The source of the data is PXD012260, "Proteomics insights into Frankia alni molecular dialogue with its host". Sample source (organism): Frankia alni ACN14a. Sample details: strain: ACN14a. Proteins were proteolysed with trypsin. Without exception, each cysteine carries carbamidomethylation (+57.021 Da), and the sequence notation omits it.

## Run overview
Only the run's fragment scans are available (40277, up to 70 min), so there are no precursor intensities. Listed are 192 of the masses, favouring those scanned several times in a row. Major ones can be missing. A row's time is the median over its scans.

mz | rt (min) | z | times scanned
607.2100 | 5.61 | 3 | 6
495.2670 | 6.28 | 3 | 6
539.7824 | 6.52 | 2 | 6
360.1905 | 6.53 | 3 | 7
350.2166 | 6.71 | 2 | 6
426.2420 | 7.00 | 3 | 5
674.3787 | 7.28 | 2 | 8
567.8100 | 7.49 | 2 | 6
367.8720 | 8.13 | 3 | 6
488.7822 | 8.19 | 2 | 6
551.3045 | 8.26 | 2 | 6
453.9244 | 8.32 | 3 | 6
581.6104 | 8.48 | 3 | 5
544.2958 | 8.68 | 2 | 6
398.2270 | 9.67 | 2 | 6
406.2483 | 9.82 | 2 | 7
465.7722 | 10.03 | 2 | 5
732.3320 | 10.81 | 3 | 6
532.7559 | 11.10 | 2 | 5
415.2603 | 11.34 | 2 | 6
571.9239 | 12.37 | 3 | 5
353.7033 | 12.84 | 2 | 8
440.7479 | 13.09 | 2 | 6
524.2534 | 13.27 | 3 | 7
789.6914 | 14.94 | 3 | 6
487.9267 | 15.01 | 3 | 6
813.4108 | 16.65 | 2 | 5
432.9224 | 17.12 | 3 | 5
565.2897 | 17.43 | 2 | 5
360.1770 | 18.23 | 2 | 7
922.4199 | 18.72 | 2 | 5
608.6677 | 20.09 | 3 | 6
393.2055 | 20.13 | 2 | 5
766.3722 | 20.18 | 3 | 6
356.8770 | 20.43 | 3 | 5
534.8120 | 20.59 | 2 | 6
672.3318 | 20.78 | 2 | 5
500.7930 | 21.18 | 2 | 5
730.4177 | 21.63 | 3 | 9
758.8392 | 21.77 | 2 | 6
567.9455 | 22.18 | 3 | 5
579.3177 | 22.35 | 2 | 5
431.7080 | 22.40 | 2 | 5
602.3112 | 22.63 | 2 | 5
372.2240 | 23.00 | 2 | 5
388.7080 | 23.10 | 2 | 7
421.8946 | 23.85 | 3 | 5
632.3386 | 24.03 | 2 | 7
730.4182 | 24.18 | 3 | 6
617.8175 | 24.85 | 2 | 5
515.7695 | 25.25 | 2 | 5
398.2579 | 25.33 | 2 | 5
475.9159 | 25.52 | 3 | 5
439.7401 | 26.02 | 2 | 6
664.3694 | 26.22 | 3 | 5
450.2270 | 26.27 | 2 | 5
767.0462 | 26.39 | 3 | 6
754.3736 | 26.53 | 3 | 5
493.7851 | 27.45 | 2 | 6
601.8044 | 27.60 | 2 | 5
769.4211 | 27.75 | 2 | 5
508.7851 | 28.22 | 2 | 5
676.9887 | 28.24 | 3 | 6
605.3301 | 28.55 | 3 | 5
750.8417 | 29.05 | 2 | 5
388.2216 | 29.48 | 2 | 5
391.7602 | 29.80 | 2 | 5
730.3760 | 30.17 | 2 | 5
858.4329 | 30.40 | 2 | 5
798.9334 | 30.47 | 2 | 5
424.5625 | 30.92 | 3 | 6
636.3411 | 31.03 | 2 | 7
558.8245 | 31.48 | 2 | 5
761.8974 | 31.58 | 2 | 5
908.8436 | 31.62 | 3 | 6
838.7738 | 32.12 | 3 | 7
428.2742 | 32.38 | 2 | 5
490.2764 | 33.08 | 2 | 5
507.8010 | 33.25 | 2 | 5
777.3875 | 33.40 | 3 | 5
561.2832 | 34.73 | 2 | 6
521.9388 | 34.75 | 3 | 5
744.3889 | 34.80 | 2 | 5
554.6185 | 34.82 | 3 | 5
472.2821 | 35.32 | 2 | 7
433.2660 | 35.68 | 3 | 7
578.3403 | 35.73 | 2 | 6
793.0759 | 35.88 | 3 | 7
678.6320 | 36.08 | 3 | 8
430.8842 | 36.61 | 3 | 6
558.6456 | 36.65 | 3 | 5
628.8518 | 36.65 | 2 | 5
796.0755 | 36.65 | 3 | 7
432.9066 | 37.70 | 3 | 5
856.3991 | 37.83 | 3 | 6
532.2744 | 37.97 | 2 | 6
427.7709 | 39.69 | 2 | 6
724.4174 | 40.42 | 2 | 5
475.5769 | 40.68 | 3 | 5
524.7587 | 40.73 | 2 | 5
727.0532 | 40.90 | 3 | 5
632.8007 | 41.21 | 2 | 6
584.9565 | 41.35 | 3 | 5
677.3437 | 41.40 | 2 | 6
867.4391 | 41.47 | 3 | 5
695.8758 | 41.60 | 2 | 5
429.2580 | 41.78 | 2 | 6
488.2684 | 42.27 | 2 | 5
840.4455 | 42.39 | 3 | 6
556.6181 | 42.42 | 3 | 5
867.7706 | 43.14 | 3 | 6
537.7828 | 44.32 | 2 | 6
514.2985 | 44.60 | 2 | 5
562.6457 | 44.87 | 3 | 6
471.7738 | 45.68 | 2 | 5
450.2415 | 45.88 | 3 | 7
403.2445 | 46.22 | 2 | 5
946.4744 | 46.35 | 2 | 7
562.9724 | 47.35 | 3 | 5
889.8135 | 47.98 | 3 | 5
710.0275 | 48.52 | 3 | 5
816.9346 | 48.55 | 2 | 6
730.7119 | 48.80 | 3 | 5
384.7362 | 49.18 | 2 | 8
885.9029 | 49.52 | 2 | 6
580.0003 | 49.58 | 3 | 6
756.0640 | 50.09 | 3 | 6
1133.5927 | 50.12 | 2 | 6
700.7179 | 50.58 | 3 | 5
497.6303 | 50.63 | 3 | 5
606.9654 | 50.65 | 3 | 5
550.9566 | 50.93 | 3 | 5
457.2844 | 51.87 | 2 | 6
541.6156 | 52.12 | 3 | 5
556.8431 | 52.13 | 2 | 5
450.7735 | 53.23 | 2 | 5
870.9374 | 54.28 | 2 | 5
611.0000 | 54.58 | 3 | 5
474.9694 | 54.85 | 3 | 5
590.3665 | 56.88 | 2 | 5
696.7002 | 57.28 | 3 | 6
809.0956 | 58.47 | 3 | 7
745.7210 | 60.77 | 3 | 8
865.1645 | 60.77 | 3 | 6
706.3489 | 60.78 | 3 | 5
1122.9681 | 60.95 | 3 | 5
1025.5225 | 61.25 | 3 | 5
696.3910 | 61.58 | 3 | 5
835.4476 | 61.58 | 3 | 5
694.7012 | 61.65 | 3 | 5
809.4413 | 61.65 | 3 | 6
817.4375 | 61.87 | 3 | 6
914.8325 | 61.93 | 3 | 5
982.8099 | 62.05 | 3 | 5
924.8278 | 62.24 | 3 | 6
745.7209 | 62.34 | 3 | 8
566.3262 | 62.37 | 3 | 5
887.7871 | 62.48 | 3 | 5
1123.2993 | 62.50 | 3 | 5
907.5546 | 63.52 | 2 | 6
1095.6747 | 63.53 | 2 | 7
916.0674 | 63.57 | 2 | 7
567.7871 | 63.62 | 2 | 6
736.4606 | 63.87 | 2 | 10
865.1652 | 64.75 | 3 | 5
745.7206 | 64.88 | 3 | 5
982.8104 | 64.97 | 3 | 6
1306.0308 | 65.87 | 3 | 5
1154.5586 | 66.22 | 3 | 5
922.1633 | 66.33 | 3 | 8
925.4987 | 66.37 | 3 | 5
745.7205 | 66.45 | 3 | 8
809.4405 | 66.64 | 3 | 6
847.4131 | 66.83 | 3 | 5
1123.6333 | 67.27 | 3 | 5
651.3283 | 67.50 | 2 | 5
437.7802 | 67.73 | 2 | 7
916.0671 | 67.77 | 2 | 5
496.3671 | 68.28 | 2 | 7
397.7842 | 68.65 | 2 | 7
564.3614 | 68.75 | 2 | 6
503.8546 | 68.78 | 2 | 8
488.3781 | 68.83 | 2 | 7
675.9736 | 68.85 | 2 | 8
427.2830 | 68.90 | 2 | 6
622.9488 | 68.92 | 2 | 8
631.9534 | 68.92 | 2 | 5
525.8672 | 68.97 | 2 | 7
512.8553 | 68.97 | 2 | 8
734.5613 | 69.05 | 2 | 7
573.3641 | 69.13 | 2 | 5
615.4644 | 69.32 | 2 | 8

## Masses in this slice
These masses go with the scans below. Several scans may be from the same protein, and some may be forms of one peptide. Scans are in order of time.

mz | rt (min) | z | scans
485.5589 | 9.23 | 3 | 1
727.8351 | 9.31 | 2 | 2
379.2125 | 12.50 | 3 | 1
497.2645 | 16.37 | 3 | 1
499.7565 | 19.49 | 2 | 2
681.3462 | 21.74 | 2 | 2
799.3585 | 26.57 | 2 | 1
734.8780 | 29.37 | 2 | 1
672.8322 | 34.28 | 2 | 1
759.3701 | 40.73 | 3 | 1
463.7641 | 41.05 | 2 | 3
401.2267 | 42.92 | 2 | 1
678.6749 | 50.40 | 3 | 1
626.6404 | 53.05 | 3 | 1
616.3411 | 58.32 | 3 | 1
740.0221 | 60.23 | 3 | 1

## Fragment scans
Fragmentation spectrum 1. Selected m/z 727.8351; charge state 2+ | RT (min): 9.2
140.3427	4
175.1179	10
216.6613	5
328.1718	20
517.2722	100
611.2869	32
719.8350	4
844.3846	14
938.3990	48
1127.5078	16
Rank 1: GNRPADDPDGPSTR (prob. 0.90)
Source protein: SnoaL-like domain-containing protein (FRAAL4465, Q0RHC2)
Peak assignments:
mz,ion
175.1179,y1
517.2722,y5
844.3846,y8
1127.5078,y11
328.1718,b3
611.2869,b6
938.3990,b9

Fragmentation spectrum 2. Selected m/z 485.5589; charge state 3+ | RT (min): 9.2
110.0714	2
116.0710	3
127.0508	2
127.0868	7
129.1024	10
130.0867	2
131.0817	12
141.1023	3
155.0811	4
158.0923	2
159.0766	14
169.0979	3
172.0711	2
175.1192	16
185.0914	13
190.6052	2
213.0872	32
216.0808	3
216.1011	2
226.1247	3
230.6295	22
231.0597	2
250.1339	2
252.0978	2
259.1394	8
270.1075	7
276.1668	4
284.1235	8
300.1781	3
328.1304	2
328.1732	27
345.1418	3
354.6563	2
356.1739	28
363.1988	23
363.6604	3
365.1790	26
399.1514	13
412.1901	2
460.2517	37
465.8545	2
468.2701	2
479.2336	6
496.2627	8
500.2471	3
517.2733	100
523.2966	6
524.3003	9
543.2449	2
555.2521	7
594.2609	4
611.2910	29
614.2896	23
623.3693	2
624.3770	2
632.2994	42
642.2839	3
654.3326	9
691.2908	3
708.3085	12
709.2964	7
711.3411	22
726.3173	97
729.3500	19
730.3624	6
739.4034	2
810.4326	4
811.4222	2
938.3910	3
Same neutral mass as scan 1, in a different charge state and at about the same time. Shared peaks include that scan's b3, b6, b9, y1 and y5.
Rank 1: GNRPADDPDGPSTR (prob. 0.99)
Source protein: SnoaL-like domain-containing protein (FRAAL4465, Q0RHC2)
Peak assignments:
mz,ion
175.1192,y1
276.1668,y2
363.1988,y3
460.2517,y4
230.6295,y4^2+
517.2733,y5
259.1394,y5^2+
632.2994,y6
729.3500,y7
365.1790,y7^2+
172.0711,b2
328.1732,b3
496.2627,b5
611.2910,b6
726.3173,b7
363.6604,b7^2+
412.1901,b8^2+
938.3910,b9
158.0923,y1-NH3
500.2471,y5-NH3
250.1339,y5-H2O^2+
614.2896,y6-H2O
711.3411,y7-H2O
356.1739,y7-H2O^2+
555.2521,y11-H2O^2+
479.2336,b5-NH3
594.2609,b6-NH3
708.3085,b7-H2O
709.2964,b7-NH3
354.6563,b7-H2O^2+
300.1781,a3
468.2701,a5
127.0868,internal-GP-CO
141.1023,internal-PA-CO
155.0811,internal-GP
169.0979,internal-PA
185.0914,internal-PS
213.0872,internal-DP
231.0597,internal-DD
270.1075,internal-PDG
284.1235,internal-PAD
399.1514,internal-PADD

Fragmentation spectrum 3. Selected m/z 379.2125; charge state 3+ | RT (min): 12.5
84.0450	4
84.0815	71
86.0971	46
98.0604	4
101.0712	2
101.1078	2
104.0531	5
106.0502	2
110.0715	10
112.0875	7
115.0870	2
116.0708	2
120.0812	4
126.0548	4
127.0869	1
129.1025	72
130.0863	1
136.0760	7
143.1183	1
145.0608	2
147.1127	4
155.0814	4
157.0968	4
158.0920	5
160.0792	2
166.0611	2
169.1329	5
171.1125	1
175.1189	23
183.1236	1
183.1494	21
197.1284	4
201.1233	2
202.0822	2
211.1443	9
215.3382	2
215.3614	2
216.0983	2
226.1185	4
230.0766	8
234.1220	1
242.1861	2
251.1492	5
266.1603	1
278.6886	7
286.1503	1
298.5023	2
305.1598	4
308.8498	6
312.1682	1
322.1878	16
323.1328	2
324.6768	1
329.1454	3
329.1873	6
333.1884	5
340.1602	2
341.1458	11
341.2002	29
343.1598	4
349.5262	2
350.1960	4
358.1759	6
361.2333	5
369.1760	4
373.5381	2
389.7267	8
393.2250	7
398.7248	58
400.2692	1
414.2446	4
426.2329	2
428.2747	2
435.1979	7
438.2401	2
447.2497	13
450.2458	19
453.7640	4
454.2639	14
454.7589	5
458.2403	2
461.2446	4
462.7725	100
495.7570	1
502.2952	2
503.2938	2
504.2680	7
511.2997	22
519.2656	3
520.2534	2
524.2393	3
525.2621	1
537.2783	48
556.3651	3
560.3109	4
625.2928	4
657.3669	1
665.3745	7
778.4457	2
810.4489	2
Rank 1: KNDLKSGAFR (prob. 0.99)
Source protein: Tellurium resistance protein (FRAAL4961, Q0RFY7)
Peak assignments:
mz,ion
175.1189,y1
322.1878,y2
393.2250,y3
450.2458,y4
537.2783,y5
665.3745,y6
333.1884,y6^2+
447.2497,y8^2+
298.5023,y8^3+
504.2680,y9^2+
358.1759,b3
158.0920,y1-NH3
305.1598,y2-NH3
519.2656,y5-H2O
520.2534,y5-NH3
324.6768,y6-NH3^2+
438.2401,y8-H2O^2+
495.7570,y9-NH3^2+
226.1185,b2-NH3
340.1602,b3-H2O
341.1458,b3-NH3
101.1078,a1
373.5381,precursor-NH3^3+
216.0983,internal-SGA
343.1598,internal-NDL
84.0815,imm(K-NH3)
86.0971,imm(L/I)
112.0875,imm(R-NH3)
120.0812,imm(F)

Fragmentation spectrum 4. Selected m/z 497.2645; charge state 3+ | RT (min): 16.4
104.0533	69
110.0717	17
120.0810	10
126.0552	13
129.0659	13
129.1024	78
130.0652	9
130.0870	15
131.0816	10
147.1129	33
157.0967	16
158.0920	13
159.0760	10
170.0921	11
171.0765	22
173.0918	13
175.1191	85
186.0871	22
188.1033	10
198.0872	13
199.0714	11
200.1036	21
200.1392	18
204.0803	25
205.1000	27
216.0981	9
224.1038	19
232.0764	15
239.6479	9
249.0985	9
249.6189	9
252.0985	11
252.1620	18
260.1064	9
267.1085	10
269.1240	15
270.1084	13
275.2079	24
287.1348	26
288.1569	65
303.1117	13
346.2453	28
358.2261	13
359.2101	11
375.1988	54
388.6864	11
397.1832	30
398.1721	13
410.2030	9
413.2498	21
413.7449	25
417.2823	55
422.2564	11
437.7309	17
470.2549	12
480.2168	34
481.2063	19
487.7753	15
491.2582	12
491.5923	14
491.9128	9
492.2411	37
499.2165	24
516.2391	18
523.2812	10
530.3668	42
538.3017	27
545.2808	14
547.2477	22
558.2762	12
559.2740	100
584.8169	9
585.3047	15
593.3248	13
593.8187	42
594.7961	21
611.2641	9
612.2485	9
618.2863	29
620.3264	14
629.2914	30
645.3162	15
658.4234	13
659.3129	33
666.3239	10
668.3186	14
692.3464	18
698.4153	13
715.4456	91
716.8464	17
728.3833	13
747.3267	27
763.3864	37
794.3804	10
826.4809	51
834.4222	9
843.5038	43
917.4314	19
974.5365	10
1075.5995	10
Rank 1: QSAQTMQGQLAAKK (prob. 0.99)
Source protein: Tellurium resistance protein (FRAAL4961, Q0RFY7)
Peak assignments:
mz,ion
147.1129,y1
275.2079,y2
346.2453,y3
417.2823,y4
530.3668,y5
658.4234,y6
715.4456,y7
358.2261,y7^2+
843.5038,y8
422.2564,y8^2+
974.5365,y9
487.7753,y9^2+
1075.5995,y10
538.3017,y10^2+
216.0981,b2
287.1348,b3
516.2391,b5
129.1024,y1-H2O
130.0870,y1-NH3
698.4153,y7-NH3
826.4809,y8-NH3
413.7449,y8-NH3^2+
593.3248,y11-H2O^2+
593.8187,y11-NH3^2+
198.0872,b2-H2O
199.0714,b2-NH3
269.1240,b3-H2O
270.1084,b3-NH3
397.1832,b4-H2O
499.2165,b5-NH3
188.1033,a2
491.2582,precursor-H2O^3+
491.5923,precursor-NH3^3+
104.0533,imm(M)
Likely co-fragmented peptide: RFRDAVEAGDAER, charge 3, m/z 497.91; its peaks: y1 175.1191, y3 375.1988, y5 547.2477, y6 618.2863, y7 747.3267, y9 917.4314

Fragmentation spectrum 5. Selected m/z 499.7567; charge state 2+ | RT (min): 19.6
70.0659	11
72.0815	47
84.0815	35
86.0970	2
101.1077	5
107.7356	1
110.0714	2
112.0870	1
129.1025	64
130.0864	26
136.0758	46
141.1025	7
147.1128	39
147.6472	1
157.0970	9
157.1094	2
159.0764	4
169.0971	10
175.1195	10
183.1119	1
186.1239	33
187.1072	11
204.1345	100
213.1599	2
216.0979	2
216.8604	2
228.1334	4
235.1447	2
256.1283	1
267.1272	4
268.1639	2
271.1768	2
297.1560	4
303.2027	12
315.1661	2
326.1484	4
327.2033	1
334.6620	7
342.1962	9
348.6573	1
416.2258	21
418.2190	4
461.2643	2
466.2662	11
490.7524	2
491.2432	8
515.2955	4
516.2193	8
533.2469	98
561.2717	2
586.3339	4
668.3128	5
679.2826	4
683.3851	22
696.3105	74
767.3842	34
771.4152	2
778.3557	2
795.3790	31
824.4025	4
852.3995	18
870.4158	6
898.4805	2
Rank 1: RFNDYVGK (prob. 0.99)
Source protein: Tellurium resistance protein (FRAAL4961, Q0RFY7)
Peak assignments:
mz,ion
147.1128,y1
204.1345,y2
303.2027,y3
466.2662,y4
418.2190,b3
533.2469,b4
267.1272,b4^2+
696.3105,b5
348.6573,b5^2+
795.3790,b6
852.3995,b7
129.1025,y1-H2O
130.0864,y1-NH3
186.1239,y2-H2O
187.1072,y2-NH3
516.2193,b4-NH3
679.2826,b5-NH3
778.3557,b6-NH3
668.3128,a5
767.3842,a6
824.4025,a7
490.7524,precursor-H2O^2+
491.2432,precursor-NH3^2+
72.0815,imm(V)
84.0815,imm(K-NH3)
101.1077,imm(K)
112.0870,imm(R-NH3)
136.0758,imm(Y)
Likely co-fragmented peptide: VGASPAVPSGR, charge 2, m/z 499.27; its peaks: b2 157.0970, y1 175.1195, b3 228.1334, b4 315.1661, y4 416.2258, y5 515.2955, y6 586.3339, y7 683.3851, y10 898.4805

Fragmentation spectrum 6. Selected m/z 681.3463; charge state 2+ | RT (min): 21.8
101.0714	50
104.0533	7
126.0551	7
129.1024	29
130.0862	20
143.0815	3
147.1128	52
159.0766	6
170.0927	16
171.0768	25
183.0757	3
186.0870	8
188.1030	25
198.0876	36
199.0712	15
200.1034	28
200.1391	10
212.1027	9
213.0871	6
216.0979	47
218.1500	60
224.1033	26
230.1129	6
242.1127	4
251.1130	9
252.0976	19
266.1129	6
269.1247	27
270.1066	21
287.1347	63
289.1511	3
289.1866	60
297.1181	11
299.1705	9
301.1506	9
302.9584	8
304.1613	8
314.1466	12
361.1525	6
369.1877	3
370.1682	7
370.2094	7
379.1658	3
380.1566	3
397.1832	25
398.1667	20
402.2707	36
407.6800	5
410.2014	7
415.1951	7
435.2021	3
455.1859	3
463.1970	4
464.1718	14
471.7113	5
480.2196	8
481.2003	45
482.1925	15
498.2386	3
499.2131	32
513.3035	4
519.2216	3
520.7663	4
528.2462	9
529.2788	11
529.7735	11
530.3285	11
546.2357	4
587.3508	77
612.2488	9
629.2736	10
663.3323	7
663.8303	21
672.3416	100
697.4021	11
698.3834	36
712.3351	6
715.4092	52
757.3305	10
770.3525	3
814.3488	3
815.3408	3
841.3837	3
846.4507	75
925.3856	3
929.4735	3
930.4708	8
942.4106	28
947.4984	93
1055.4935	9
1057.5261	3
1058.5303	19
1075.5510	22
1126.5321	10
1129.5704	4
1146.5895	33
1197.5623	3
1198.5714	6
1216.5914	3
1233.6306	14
Against scan 4, the neutral mass is about 128.09 Da lighter. The peaks in common include that scan's b2, b3 and y1. Shifted by that mass: scan 4's y3 to 218.1500 (y2 here), y4 to 289.1866 (y3 here), y5 to 402.2707 (y4 here), y6 to 530.3285 (y5 here), y7 to 587.3508 (y6 here).
Rank 1: QSAQTMQGQLAAK (prob. 0.99)
Source protein: Tellurium resistance protein (FRAAL4961, Q0RFY7)
Peak assignments:
mz,ion
147.1128,y1
218.1500,y2
289.1866,y3
402.2707,y4
530.3285,y5
587.3508,y6
715.4092,y7
846.4507,y8
947.4984,y9
1075.5510,y10
1146.5895,y11
1233.6306,y12
216.0979,b2
287.1347,b3
415.1951,b4
129.1024,y1-H2O
130.0862,y1-NH3
200.1391,y2-H2O
513.3035,y5-NH3
698.3834,y7-NH3
930.4708,y9-NH3
1058.5303,y10-NH3
529.2788,y10-H2O^2+
529.7735,y10-NH3^2+
1129.5704,y11-NH3
1216.5914,y12-NH3
198.0876,b2-H2O
199.0712,b2-NH3
269.1247,b3-H2O
270.1066,b3-NH3
397.1832,b4-H2O
398.1667,b4-NH3
499.2131,b5-NH3
629.2736,b6-H2O
757.3305,b7-H2O
814.3488,b8-H2O
815.3408,b8-NH3
942.4106,b9-H2O
1055.4935,b10-H2O
1126.5321,b11-H2O
1197.5623,b12-H2O
101.0714,a1
188.1030,a2
672.3416,precursor-H2O^2+
143.0815,internal-AA
159.0766,internal-SA
186.0870,internal-QG
200.1034,internal-AQ
212.1027,internal-QT-H2O
230.1129,internal-QT
299.1705,internal-GQL
301.1506,internal-AQT
314.1466,internal-QGQ
361.1525,internal-QTM
370.2094,internal-GQLA
104.0533,imm(M)

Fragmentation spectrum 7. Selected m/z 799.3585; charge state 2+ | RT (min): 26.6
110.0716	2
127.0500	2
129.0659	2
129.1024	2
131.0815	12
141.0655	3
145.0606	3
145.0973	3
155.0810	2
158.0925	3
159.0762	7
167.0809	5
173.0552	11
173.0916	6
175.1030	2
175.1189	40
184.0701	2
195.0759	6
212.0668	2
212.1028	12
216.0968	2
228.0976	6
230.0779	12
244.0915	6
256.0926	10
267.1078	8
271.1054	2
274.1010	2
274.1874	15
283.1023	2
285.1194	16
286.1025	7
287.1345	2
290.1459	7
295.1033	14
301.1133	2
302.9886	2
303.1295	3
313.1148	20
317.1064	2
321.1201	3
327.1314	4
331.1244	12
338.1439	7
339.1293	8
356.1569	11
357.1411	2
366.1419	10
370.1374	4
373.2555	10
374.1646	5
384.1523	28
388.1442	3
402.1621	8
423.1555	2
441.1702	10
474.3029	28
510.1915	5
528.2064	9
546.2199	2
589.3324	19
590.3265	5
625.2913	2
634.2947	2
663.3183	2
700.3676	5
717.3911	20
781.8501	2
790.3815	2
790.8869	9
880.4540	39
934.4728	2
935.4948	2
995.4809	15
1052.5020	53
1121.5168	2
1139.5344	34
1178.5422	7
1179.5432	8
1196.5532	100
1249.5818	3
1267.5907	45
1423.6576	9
Rank 1: GDGTAGSGDYQDTVVR (prob. 0.99)
Source protein: SnoaL-like domain-containing protein (FRAAL4465, Q0RHC2)
Peak assignments:
mz,ion
175.1189,y1
274.1874,y2
373.2555,y3
474.3029,y4
589.3324,y5
717.3911,y6
880.4540,y7
995.4809,y8
1052.5020,y9
1139.5344,y10
1196.5532,y11
1267.5907,y12
634.2947,y12^2+
173.0552,b2
230.0779,b3
331.1244,b4
402.1621,b5
546.2199,b7
158.0925,y1-NH3
700.3676,y6-NH3
1121.5168,y10-H2O
1178.5422,y11-H2O
1249.5818,y12-H2O
625.2913,y12-H2O^2+
212.0668,b3-H2O
313.1148,b4-H2O
384.1523,b5-H2O
441.1702,b6-H2O
528.2064,b7-H2O
145.0606,a2
303.1295,a4
374.1646,a5
129.0659,internal-AG
131.0815,internal-GT-CO
141.0655,internal-GT-H2O
145.0973,internal-TA-CO
155.0810,internal-TA-H2O
159.0762,internal-GT
173.0916,internal-TA
216.0968,internal-AGS
244.0915,internal-QD
256.0926,internal-DGT-H2O
274.1010,internal-DGT
287.1345,internal-GTAG
317.1064,internal-GSGD
1179.5432,y11-H2O M+1

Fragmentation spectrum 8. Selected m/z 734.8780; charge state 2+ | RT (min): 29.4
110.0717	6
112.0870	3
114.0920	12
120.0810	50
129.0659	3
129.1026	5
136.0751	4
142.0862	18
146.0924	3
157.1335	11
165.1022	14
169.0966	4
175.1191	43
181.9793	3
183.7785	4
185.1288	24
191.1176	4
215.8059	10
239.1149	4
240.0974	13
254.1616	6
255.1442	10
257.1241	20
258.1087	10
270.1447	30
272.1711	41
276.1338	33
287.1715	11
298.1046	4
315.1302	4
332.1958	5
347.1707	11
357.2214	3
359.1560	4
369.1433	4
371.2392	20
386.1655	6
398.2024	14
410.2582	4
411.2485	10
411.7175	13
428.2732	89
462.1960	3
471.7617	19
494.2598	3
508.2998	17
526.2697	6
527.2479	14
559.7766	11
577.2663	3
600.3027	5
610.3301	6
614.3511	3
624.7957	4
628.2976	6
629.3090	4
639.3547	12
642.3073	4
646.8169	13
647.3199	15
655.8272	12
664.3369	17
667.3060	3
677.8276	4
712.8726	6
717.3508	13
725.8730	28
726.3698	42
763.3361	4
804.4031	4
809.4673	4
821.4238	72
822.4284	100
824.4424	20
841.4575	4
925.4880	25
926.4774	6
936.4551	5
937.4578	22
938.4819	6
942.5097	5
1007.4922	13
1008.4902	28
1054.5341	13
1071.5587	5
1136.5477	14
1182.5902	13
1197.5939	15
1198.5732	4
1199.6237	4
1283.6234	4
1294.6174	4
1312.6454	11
Rank 1: (ac)-VQQETGQLDRPR (prob. 0.99)
Source protein: Transcriptional regulator (HTH-type) (FRAAL0027, Q0RUM9)
Peak assignments:
mz,ion
175.1191,y1
272.1711,y2
428.2732,y3
841.4575,y7
942.5097,y8
471.7617,y8^2+
1071.5587,y9
1199.6237,y10
600.3027,y10^2+
664.3369,y11^2+
142.0862,b1
270.1447,b2
398.2024,b3
527.2479,b4
628.2976,b5
1197.5939,b10
1294.6174,b11
254.1616,y2-H2O
255.1442,y2-NH3
411.2485,y3-NH3
526.2697,y4-NH3
639.3547,y5-NH3
824.4424,y7-NH3
925.4880,y8-NH3
1054.5341,y9-NH3
1182.5902,y10-NH3
655.8272,y11-NH3^2+
667.3060,b6-H2O
114.0920,a1
725.8730,precursor-H2O^2+
726.3698,precursor-NH3^2+
240.0974,internal-QE-H2O
257.1241,internal-QQ
258.1087,internal-QE
359.1560,internal-QET
386.1655,internal-QQE
112.0870,imm(R-NH3)
Likely co-fragmented peptide: LAFQADPSEHPVR, charge 2, m/z 733.87; its peaks: b2 185.1288, b3 332.1958, y3 371.2392, y4 508.2998, y7 821.4238, y8 936.4551, y9 1007.4922

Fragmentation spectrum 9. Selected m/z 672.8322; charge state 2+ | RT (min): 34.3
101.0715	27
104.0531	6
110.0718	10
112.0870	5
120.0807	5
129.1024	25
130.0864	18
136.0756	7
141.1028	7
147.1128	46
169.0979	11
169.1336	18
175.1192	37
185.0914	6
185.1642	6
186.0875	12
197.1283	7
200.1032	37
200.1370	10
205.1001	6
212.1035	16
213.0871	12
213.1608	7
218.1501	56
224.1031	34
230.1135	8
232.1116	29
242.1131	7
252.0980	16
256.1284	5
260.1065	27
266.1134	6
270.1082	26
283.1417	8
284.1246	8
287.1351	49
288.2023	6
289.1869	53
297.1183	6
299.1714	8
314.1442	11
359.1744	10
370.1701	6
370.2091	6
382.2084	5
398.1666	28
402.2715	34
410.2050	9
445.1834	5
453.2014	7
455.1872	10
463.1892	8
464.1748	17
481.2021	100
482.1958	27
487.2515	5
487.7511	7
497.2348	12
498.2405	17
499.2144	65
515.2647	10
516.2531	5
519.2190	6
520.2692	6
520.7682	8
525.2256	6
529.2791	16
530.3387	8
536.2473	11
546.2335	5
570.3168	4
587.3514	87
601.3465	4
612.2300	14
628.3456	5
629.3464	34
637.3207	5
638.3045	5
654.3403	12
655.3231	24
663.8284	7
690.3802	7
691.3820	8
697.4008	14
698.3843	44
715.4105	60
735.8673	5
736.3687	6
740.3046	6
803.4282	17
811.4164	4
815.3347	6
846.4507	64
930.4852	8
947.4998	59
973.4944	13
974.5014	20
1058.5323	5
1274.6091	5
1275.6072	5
Against scan 6, the neutral mass is about 17.03 Da lighter. The peaks in common include that scan's y1, y2, y3, y4, y6, y7, y8 and y9. Shifted by that mass: scan 6's b3 to 270.1082, b4 to 398.1666.
Rank 1: (pyro)-QSAQTMQGQLAAK (prob. 0.99)
Source protein: Tellurium resistance protein (FRAAL4961, Q0RFY7)
Peak assignments:
mz,ion
147.1128,y1
218.1501,y2
289.1869,y3
402.2715,y4
587.3514,y6
715.4105,y7
846.4507,y8
947.4998,y9
270.1082,b3
398.1666,b4
499.2144,b5
815.3347,b8
129.1024,y1-H2O
130.0864,y1-NH3
698.3843,y7-NH3
1058.5323,y10-NH3
529.2791,y10-H2O^2+
252.0980,b3-H2O
481.2021,b5-H2O
740.3046,b7-H2O
242.1131,a3
370.1701,a4
663.8284,precursor-H2O^2+
186.0875,internal-QG
200.1032,internal-AQ
212.1035,internal-QT-H2O
230.1135,internal-QT
232.1116,internal-MQ-CO
260.1065,internal-MQ
287.1351,internal-SAQ
299.1714,internal-GQL
314.1442,internal-QGQ
370.2091,internal-GQLA
445.1834,internal-MQGQ
101.0715,imm(Q)
104.0531,imm(M)

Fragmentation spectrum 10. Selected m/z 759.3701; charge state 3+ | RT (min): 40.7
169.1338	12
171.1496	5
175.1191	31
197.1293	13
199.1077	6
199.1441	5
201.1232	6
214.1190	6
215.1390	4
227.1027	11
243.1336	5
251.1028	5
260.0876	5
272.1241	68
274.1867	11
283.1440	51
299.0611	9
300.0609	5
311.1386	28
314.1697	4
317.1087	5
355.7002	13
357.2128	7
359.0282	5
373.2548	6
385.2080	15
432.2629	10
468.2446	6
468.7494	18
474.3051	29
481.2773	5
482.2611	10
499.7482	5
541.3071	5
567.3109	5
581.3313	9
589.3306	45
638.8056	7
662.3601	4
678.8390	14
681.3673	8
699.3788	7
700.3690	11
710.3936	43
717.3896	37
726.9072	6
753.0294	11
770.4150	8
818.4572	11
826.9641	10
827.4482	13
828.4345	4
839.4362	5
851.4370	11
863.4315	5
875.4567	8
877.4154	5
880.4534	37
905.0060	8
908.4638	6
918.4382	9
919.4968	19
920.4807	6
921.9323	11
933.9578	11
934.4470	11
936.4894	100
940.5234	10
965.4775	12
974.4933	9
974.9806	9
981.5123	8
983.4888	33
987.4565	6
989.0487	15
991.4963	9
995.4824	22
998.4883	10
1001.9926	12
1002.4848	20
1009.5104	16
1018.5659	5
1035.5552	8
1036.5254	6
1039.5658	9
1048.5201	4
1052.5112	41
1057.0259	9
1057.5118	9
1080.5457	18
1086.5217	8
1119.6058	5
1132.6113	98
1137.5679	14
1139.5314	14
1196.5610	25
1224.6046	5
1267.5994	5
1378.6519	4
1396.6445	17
Against scan 7, the neutral mass is about 678.39 Da heavier. Shared peaks include that scan's y5, y6, y7, y8, y9, y10, y11 and y12. Moved by the same mass: scan 7's b2 to 851.4370 (b7 here), b3 to 908.4638 (b8 here), b4 to 1009.5104 (b9 here), b5 to 1080.5457 (b10 here), b7 to 1224.6046 (b12 here).
Rank 1: YFVIRGDGTAGSGDYQDTVVR (prob. 0.99)
Source protein: SnoaL-like domain-containing protein (FRAAL4465, Q0RHC2)
Peak assignments:
mz,ion
175.1191,y1
274.1867,y2
373.2548,y3
474.3051,y4
589.3306,y5
717.3896,y6
880.4534,y7
995.4824,y8
1052.5112,y9
1139.5314,y10
1196.5610,y11
1267.5994,y12
877.4154,y17^2+
933.9578,y18^2+
983.4888,y19^2+
1057.0259,y20^2+
311.1386,b2
851.4370,b7
908.4638,b8
1009.5104,b9
1080.5457,b10
1137.5679,b11
1224.6046,b12
1396.6445,b14
699.3788,y6-H2O
700.3690,y6-NH3
863.4315,y7-NH3
974.4933,y19-H2O^2+
974.9806,y19-NH3^2+
1048.5201,y20-NH3^2+
662.3601,b5-NH3
991.4963,b9-H2O
1378.6519,b14-H2O
283.1440,a2
981.5123,a9
171.1496,internal-VV-CO
199.1441,internal-VV
201.1232,internal-TV
260.0876,internal-SGD
317.1087,internal-GSGD

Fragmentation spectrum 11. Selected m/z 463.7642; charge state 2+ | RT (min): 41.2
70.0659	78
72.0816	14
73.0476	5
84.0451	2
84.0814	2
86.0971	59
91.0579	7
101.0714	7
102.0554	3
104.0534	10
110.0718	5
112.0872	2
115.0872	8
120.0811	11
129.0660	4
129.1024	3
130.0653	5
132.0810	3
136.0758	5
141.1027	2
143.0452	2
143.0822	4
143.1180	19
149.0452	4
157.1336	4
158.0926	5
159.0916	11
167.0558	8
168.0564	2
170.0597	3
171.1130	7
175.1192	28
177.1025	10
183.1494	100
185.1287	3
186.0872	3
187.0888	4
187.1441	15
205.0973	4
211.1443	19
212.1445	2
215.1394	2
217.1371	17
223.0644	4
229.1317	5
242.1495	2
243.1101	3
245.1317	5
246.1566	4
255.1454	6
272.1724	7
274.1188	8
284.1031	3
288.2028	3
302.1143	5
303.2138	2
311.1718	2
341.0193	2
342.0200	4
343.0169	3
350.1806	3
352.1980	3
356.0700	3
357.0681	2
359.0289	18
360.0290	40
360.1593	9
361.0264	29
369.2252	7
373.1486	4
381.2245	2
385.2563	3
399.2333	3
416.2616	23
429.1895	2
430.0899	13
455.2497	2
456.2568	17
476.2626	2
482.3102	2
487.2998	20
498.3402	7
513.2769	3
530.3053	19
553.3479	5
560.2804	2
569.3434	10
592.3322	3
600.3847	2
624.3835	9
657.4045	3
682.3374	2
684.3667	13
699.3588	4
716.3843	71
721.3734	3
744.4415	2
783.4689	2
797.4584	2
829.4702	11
Rank 1: PIWNQLR (prob. 0.99)
Source protein: Tellurium resistance protein (FRAAL4961, Q0RFY7)
Peak assignments:
mz,ion
175.1192,y1
288.2028,y2
416.2616,y3
530.3053,y4
716.3843,y5
829.4702,y6
211.1443,b2
158.0926,y1-NH3
399.2333,y3-NH3
513.2769,y4-NH3
699.3588,y5-NH3
350.1806,y5-NH3^2+
183.1494,a2
369.2252,a3
455.2497,precursor-NH3^2+
242.1495,internal-QL
243.1101,internal-NQ
429.1895,internal-WNQ
70.0659,imm(P)
84.0451,imm(Q-NH3)
86.0971,imm(L/I)
101.0714,imm(Q)
112.0872,imm(R-NH3)
159.0916,imm(W)

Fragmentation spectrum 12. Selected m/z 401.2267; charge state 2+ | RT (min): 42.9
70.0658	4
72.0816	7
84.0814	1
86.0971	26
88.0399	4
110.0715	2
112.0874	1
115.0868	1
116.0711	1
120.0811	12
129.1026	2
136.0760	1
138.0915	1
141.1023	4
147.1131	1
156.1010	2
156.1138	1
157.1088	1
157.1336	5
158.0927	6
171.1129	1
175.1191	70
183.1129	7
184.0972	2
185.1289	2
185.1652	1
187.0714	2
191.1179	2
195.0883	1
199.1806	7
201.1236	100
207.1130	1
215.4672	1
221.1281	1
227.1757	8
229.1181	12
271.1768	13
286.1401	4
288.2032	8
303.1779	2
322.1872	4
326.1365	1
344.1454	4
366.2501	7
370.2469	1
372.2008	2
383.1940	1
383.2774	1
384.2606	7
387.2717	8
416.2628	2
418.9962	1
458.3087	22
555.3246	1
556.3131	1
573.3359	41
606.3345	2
Rank 1: DLDAVLR (prob. 0.75)
Peak assignments:
mz,ion
175.1191,y1
288.2032,y2
387.2717,y3
458.3087,y4
573.3359,y5
229.1181,b2
344.1454,b3
157.1088,y1-H2O
158.0927,y1-NH3
271.1768,y2-NH3
370.2469,y3-NH3
555.3246,y5-H2O
556.3131,y5-NH3
326.1365,b3-H2O
88.0399,a1
201.1236,a2
171.1129,internal-AV
187.0714,internal-DA
286.1401,internal-DAV
72.0816,imm(V)
86.0971,imm(L/I)
112.0874,imm(R-NH3)

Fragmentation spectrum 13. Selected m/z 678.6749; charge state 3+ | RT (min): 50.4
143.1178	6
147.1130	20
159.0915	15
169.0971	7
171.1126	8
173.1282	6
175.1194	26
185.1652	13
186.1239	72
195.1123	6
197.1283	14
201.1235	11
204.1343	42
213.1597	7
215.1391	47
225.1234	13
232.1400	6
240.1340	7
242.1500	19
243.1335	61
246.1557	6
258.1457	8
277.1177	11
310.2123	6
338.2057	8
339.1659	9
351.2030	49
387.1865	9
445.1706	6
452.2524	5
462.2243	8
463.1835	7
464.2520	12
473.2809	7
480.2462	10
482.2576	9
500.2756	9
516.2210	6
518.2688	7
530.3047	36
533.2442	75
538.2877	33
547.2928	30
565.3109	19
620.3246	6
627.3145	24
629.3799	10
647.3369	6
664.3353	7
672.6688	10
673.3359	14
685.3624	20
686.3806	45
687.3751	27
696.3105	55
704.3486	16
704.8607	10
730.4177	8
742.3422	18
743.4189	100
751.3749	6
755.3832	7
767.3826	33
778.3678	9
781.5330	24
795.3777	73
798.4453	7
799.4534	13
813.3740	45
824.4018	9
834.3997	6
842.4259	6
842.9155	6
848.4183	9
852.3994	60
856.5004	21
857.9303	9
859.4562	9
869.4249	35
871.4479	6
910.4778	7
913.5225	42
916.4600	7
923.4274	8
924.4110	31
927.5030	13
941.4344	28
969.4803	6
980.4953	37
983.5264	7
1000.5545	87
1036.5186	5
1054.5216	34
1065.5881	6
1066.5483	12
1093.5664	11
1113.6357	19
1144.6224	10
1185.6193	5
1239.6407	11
Compared with scan 5, the neutral mass is about 1035.50 Da heavier. Shared peaks include scan 5's b4, b5, b6, b7, y1 and y2.
Rank 1: RFNDYVGKLQADFEFGK (prob. 0.99)
Source protein: Tellurium resistance protein (FRAAL4961, Q0RFY7)
Peak assignments:
mz,ion
147.1130,y1
204.1343,y2
351.2030,y3
480.2462,y4
627.3145,y5
742.3422,y6
813.3740,y7
941.4344,y8
1054.5216,y9
1239.6407,y11
620.3246,y11^2+
533.2442,b4
696.3105,b5
795.3777,b6
852.3994,b7
980.4953,b8
547.2928,b9^2+
704.3486,b12^2+
186.1239,y2-H2O
923.4274,y8-H2O
924.4110,y8-NH3
1036.5186,y9-H2O
516.2210,b4-NH3
538.2877,b9-H2O^2+
767.3826,a6
824.4018,a7
672.6688,precursor-H2O^3+
463.1835,internal-ADFE

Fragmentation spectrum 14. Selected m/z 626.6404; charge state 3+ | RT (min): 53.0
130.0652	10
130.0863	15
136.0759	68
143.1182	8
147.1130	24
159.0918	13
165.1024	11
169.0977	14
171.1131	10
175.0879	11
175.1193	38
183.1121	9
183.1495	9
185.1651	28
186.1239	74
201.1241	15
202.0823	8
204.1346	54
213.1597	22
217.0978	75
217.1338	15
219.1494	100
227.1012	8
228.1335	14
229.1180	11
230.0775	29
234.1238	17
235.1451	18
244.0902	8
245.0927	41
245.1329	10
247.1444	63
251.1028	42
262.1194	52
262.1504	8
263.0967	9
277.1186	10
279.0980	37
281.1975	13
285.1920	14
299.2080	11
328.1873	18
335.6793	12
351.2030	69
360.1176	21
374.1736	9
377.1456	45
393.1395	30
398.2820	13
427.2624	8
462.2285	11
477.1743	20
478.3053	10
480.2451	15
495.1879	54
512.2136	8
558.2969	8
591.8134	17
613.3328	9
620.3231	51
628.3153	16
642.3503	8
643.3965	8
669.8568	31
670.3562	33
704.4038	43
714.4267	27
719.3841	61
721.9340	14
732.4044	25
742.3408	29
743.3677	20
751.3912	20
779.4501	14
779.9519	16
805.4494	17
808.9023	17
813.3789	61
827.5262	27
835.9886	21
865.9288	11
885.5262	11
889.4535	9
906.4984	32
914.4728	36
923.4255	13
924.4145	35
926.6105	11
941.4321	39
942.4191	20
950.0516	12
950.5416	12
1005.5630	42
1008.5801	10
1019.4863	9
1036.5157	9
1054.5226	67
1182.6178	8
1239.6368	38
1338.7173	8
Compared with scan 13, the neutral mass is about 156.10 Da lighter. Shared peaks include that scan's y3, y4, y6, y7, y8, y9, y11 and y11^2+. Moved by the same mass: scan 13's b4 to 377.1456 (b3 here).
Rank 1: FNDYVGKLQADFEFGK (prob. 0.99)
Source protein: Tellurium resistance protein (FRAAL4961, Q0RFY7)
Peak assignments:
mz,ion
147.1130,y1
204.1346,y2
351.2030,y3
480.2451,y4
742.3408,y6
813.3789,y7
941.4321,y8
1054.5226,y9
1182.6178,y10
591.8134,y10^2+
1239.6368,y11
620.3231,y11^2+
1338.7173,y12
669.8568,y12^2+
751.3912,y13^2+
808.9023,y14^2+
865.9288,y15^2+
262.1194,b2
377.1456,b3
130.0863,y1-NH3
186.1239,y2-H2O
923.4255,y8-H2O
924.4145,y8-NH3
1036.5157,y9-H2O
245.0927,b2-NH3
360.1176,b3-NH3
234.1238,a2
285.1920,internal-VGK
299.2080,internal-GKL
393.1395,internal-NDY
136.0759,imm(Y)
670.3562,y12^2+ M+1

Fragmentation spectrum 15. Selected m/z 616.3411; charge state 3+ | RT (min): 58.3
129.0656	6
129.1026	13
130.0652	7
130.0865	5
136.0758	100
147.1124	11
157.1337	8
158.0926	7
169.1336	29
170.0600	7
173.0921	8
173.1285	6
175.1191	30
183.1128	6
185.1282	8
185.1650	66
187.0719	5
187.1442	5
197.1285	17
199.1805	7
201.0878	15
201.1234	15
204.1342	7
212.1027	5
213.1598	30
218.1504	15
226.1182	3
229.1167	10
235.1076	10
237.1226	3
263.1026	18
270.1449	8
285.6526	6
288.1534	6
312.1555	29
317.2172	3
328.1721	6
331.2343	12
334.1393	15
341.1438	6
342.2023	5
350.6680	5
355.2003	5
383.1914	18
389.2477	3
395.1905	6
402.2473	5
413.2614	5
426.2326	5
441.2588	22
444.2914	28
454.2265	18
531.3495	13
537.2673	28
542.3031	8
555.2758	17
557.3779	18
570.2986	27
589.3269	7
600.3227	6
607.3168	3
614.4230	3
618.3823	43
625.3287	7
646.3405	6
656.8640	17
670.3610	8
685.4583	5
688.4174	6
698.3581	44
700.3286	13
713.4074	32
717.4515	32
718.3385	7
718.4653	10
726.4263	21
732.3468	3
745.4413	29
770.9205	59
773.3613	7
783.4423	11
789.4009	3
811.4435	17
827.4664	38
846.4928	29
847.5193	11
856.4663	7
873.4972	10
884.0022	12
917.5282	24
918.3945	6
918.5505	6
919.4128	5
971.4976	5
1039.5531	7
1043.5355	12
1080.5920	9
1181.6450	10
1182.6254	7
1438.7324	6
Rank 1: IVPVDAATYAEVSSLLAK (prob. 0.99)
Source protein: SnoaL-like domain-containing protein (FRAAL4465, Q0RHC2)
Peak assignments:
mz,ion
147.1124,y1
218.1504,y2
331.2343,y3
531.3495,y5
618.3823,y6
717.4515,y7
846.4928,y8
917.5282,y9
1080.5920,y10
1181.6450,y11
1438.7324,y14
213.1598,b2
129.1026,y1-H2O
130.0865,y1-NH3
201.1234,y2-NH3
185.1650,a2
270.1449,internal-SSL-H2O
288.1534,internal-SSL
312.1555,internal-PVD
383.1914,internal-PVDA
454.2265,internal-PVDAA
555.2758,internal-PVDAAT
136.0758,imm(Y)

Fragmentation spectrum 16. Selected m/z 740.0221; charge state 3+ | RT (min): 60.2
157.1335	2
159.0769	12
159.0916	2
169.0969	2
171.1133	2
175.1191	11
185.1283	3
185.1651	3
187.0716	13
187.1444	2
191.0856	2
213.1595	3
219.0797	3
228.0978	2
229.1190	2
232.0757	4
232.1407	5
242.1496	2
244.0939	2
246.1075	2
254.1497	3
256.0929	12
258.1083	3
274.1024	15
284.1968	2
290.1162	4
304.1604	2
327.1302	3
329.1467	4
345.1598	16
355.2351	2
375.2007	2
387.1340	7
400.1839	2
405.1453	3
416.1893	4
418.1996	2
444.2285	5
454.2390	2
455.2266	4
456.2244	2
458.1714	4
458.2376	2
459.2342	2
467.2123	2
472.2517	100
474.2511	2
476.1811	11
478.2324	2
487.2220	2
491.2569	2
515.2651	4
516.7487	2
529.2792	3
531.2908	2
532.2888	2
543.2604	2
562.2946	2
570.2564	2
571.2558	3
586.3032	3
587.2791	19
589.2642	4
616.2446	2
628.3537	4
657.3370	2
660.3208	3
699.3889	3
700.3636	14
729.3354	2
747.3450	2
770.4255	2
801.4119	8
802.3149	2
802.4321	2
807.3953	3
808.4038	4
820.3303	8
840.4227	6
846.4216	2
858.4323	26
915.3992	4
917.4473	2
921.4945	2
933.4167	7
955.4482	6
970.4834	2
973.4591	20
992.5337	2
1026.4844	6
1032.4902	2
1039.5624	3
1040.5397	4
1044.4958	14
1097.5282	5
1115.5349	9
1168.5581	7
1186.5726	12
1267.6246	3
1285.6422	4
Rank 1: DASMAICALVAAADGTIDPAER (prob. 0.99)
Source protein: Tellurium resistance protein (FRAAL4961, Q0RFY7)
Peak assignments:
mz,ion
175.1191,y1
304.1604,y2
375.2007,y3
472.2517,y4
587.2791,y5
700.3636,y6
801.4119,y7
858.4323,y8
973.4591,y9
1044.4958,y10
1115.5349,y11
1186.5726,y12
1285.6422,y13
187.0716,b2
274.1024,b3
405.1453,b4
476.1811,b5
589.2642,b6
820.3303,b8
933.4167,b9
1032.4902,b10
454.2390,y4-H2O
455.2266,y4-NH3
570.2564,y5-NH3
840.4227,y8-H2O
955.4482,y9-H2O
478.2324,y9-H2O^2+
1026.4844,y10-H2O
1097.5282,y11-H2O
1168.5581,y12-H2O
1267.6246,y13-H2O
256.0929,b3-H2O
387.1340,b4-H2O
458.1714,b5-H2O
571.2558,b6-H2O
915.3992,b9-H2O
159.0769,a2
246.1075,a3
157.1335,internal-AI-CO
169.0969,internal-PA
171.1133,internal-VA
185.1283,internal-AI
185.1651,internal-LV-CO
191.0856,internal-SM-CO
213.1595,internal-LV
219.0797,internal-SM
229.1190,internal-ID
232.0757,internal-CA
242.1496,internal-VAA
244.0939,internal-ADG
258.1083,internal-AAD
284.1968,internal-ALV
290.1162,internal-ASM
329.1467,internal-AAAD
345.1598,internal-AIC
355.2351,internal-ALVA
444.2285,internal-CALV

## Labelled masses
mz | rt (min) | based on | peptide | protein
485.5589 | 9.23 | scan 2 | GNRPADDPDGPSTR | SnoaL-like domain-containing protein (Q0RHC2)
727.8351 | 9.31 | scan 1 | GNRPADDPDGPSTR | SnoaL-like domain-containing protein (Q0RHC2)
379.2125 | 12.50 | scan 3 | KNDLKSGAFR | Tellurium resistance protein (Q0RFY7)
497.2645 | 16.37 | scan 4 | QSAQTMQGQLAAKK | Tellurium resistance protein (Q0RFY7)
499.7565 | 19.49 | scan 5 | RFNDYVGK | Tellurium resistance protein (Q0RFY7)
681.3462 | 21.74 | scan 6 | QSAQTMQGQLAAK | Tellurium resistance protein (Q0RFY7)
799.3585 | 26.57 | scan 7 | GDGTAGSGDYQDTVVR | SnoaL-like domain-containing protein (Q0RHC2)
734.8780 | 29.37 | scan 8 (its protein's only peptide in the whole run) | (ac)-VQQETGQLDRPR | Transcriptional regulator (HTH-type) (Q0RUM9) (rests on one peptide)
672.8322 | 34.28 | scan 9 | (pyro)-QSAQTMQGQLAAK | Tellurium resistance protein (Q0RFY7)
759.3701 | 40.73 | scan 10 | YFVIRGDGTAGSGDYQDTVVR | SnoaL-like domain-containing protein (Q0RHC2)
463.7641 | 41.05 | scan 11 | PIWNQLR | Tellurium resistance protein (Q0RFY7)
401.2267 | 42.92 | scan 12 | DLDAVLR (uncertain) | -
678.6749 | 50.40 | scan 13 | RFNDYVGKLQADFEFGK | Tellurium resistance protein (Q0RFY7)
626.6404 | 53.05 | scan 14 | FNDYVGKLQADFEFGK | Tellurium resistance protein (Q0RFY7)
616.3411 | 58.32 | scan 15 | IVPVDAATYAEVSSLLAK | SnoaL-like domain-containing protein (Q0RHC2)
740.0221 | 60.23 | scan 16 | DASMAICALVAAADGTIDPAER | Tellurium resistance protein (Q0RFY7)

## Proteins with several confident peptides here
- Scans 1, 2, 7, 10 and 15: 4 peptides of SnoaL-like domain-containing protein (FRAAL4465, Q0RHC2). These scans cover residues 5-22, 87-107 and 122-135 of its 147 residues.
- Scans 3, 4, 5, 6, 9, 11, 13, 14 and 16: 8 peptides of Tellurium resistance protein (FRAAL4961, Q0RFY7). These scans cover residues 2-53 and 77-93 of its 151 residues.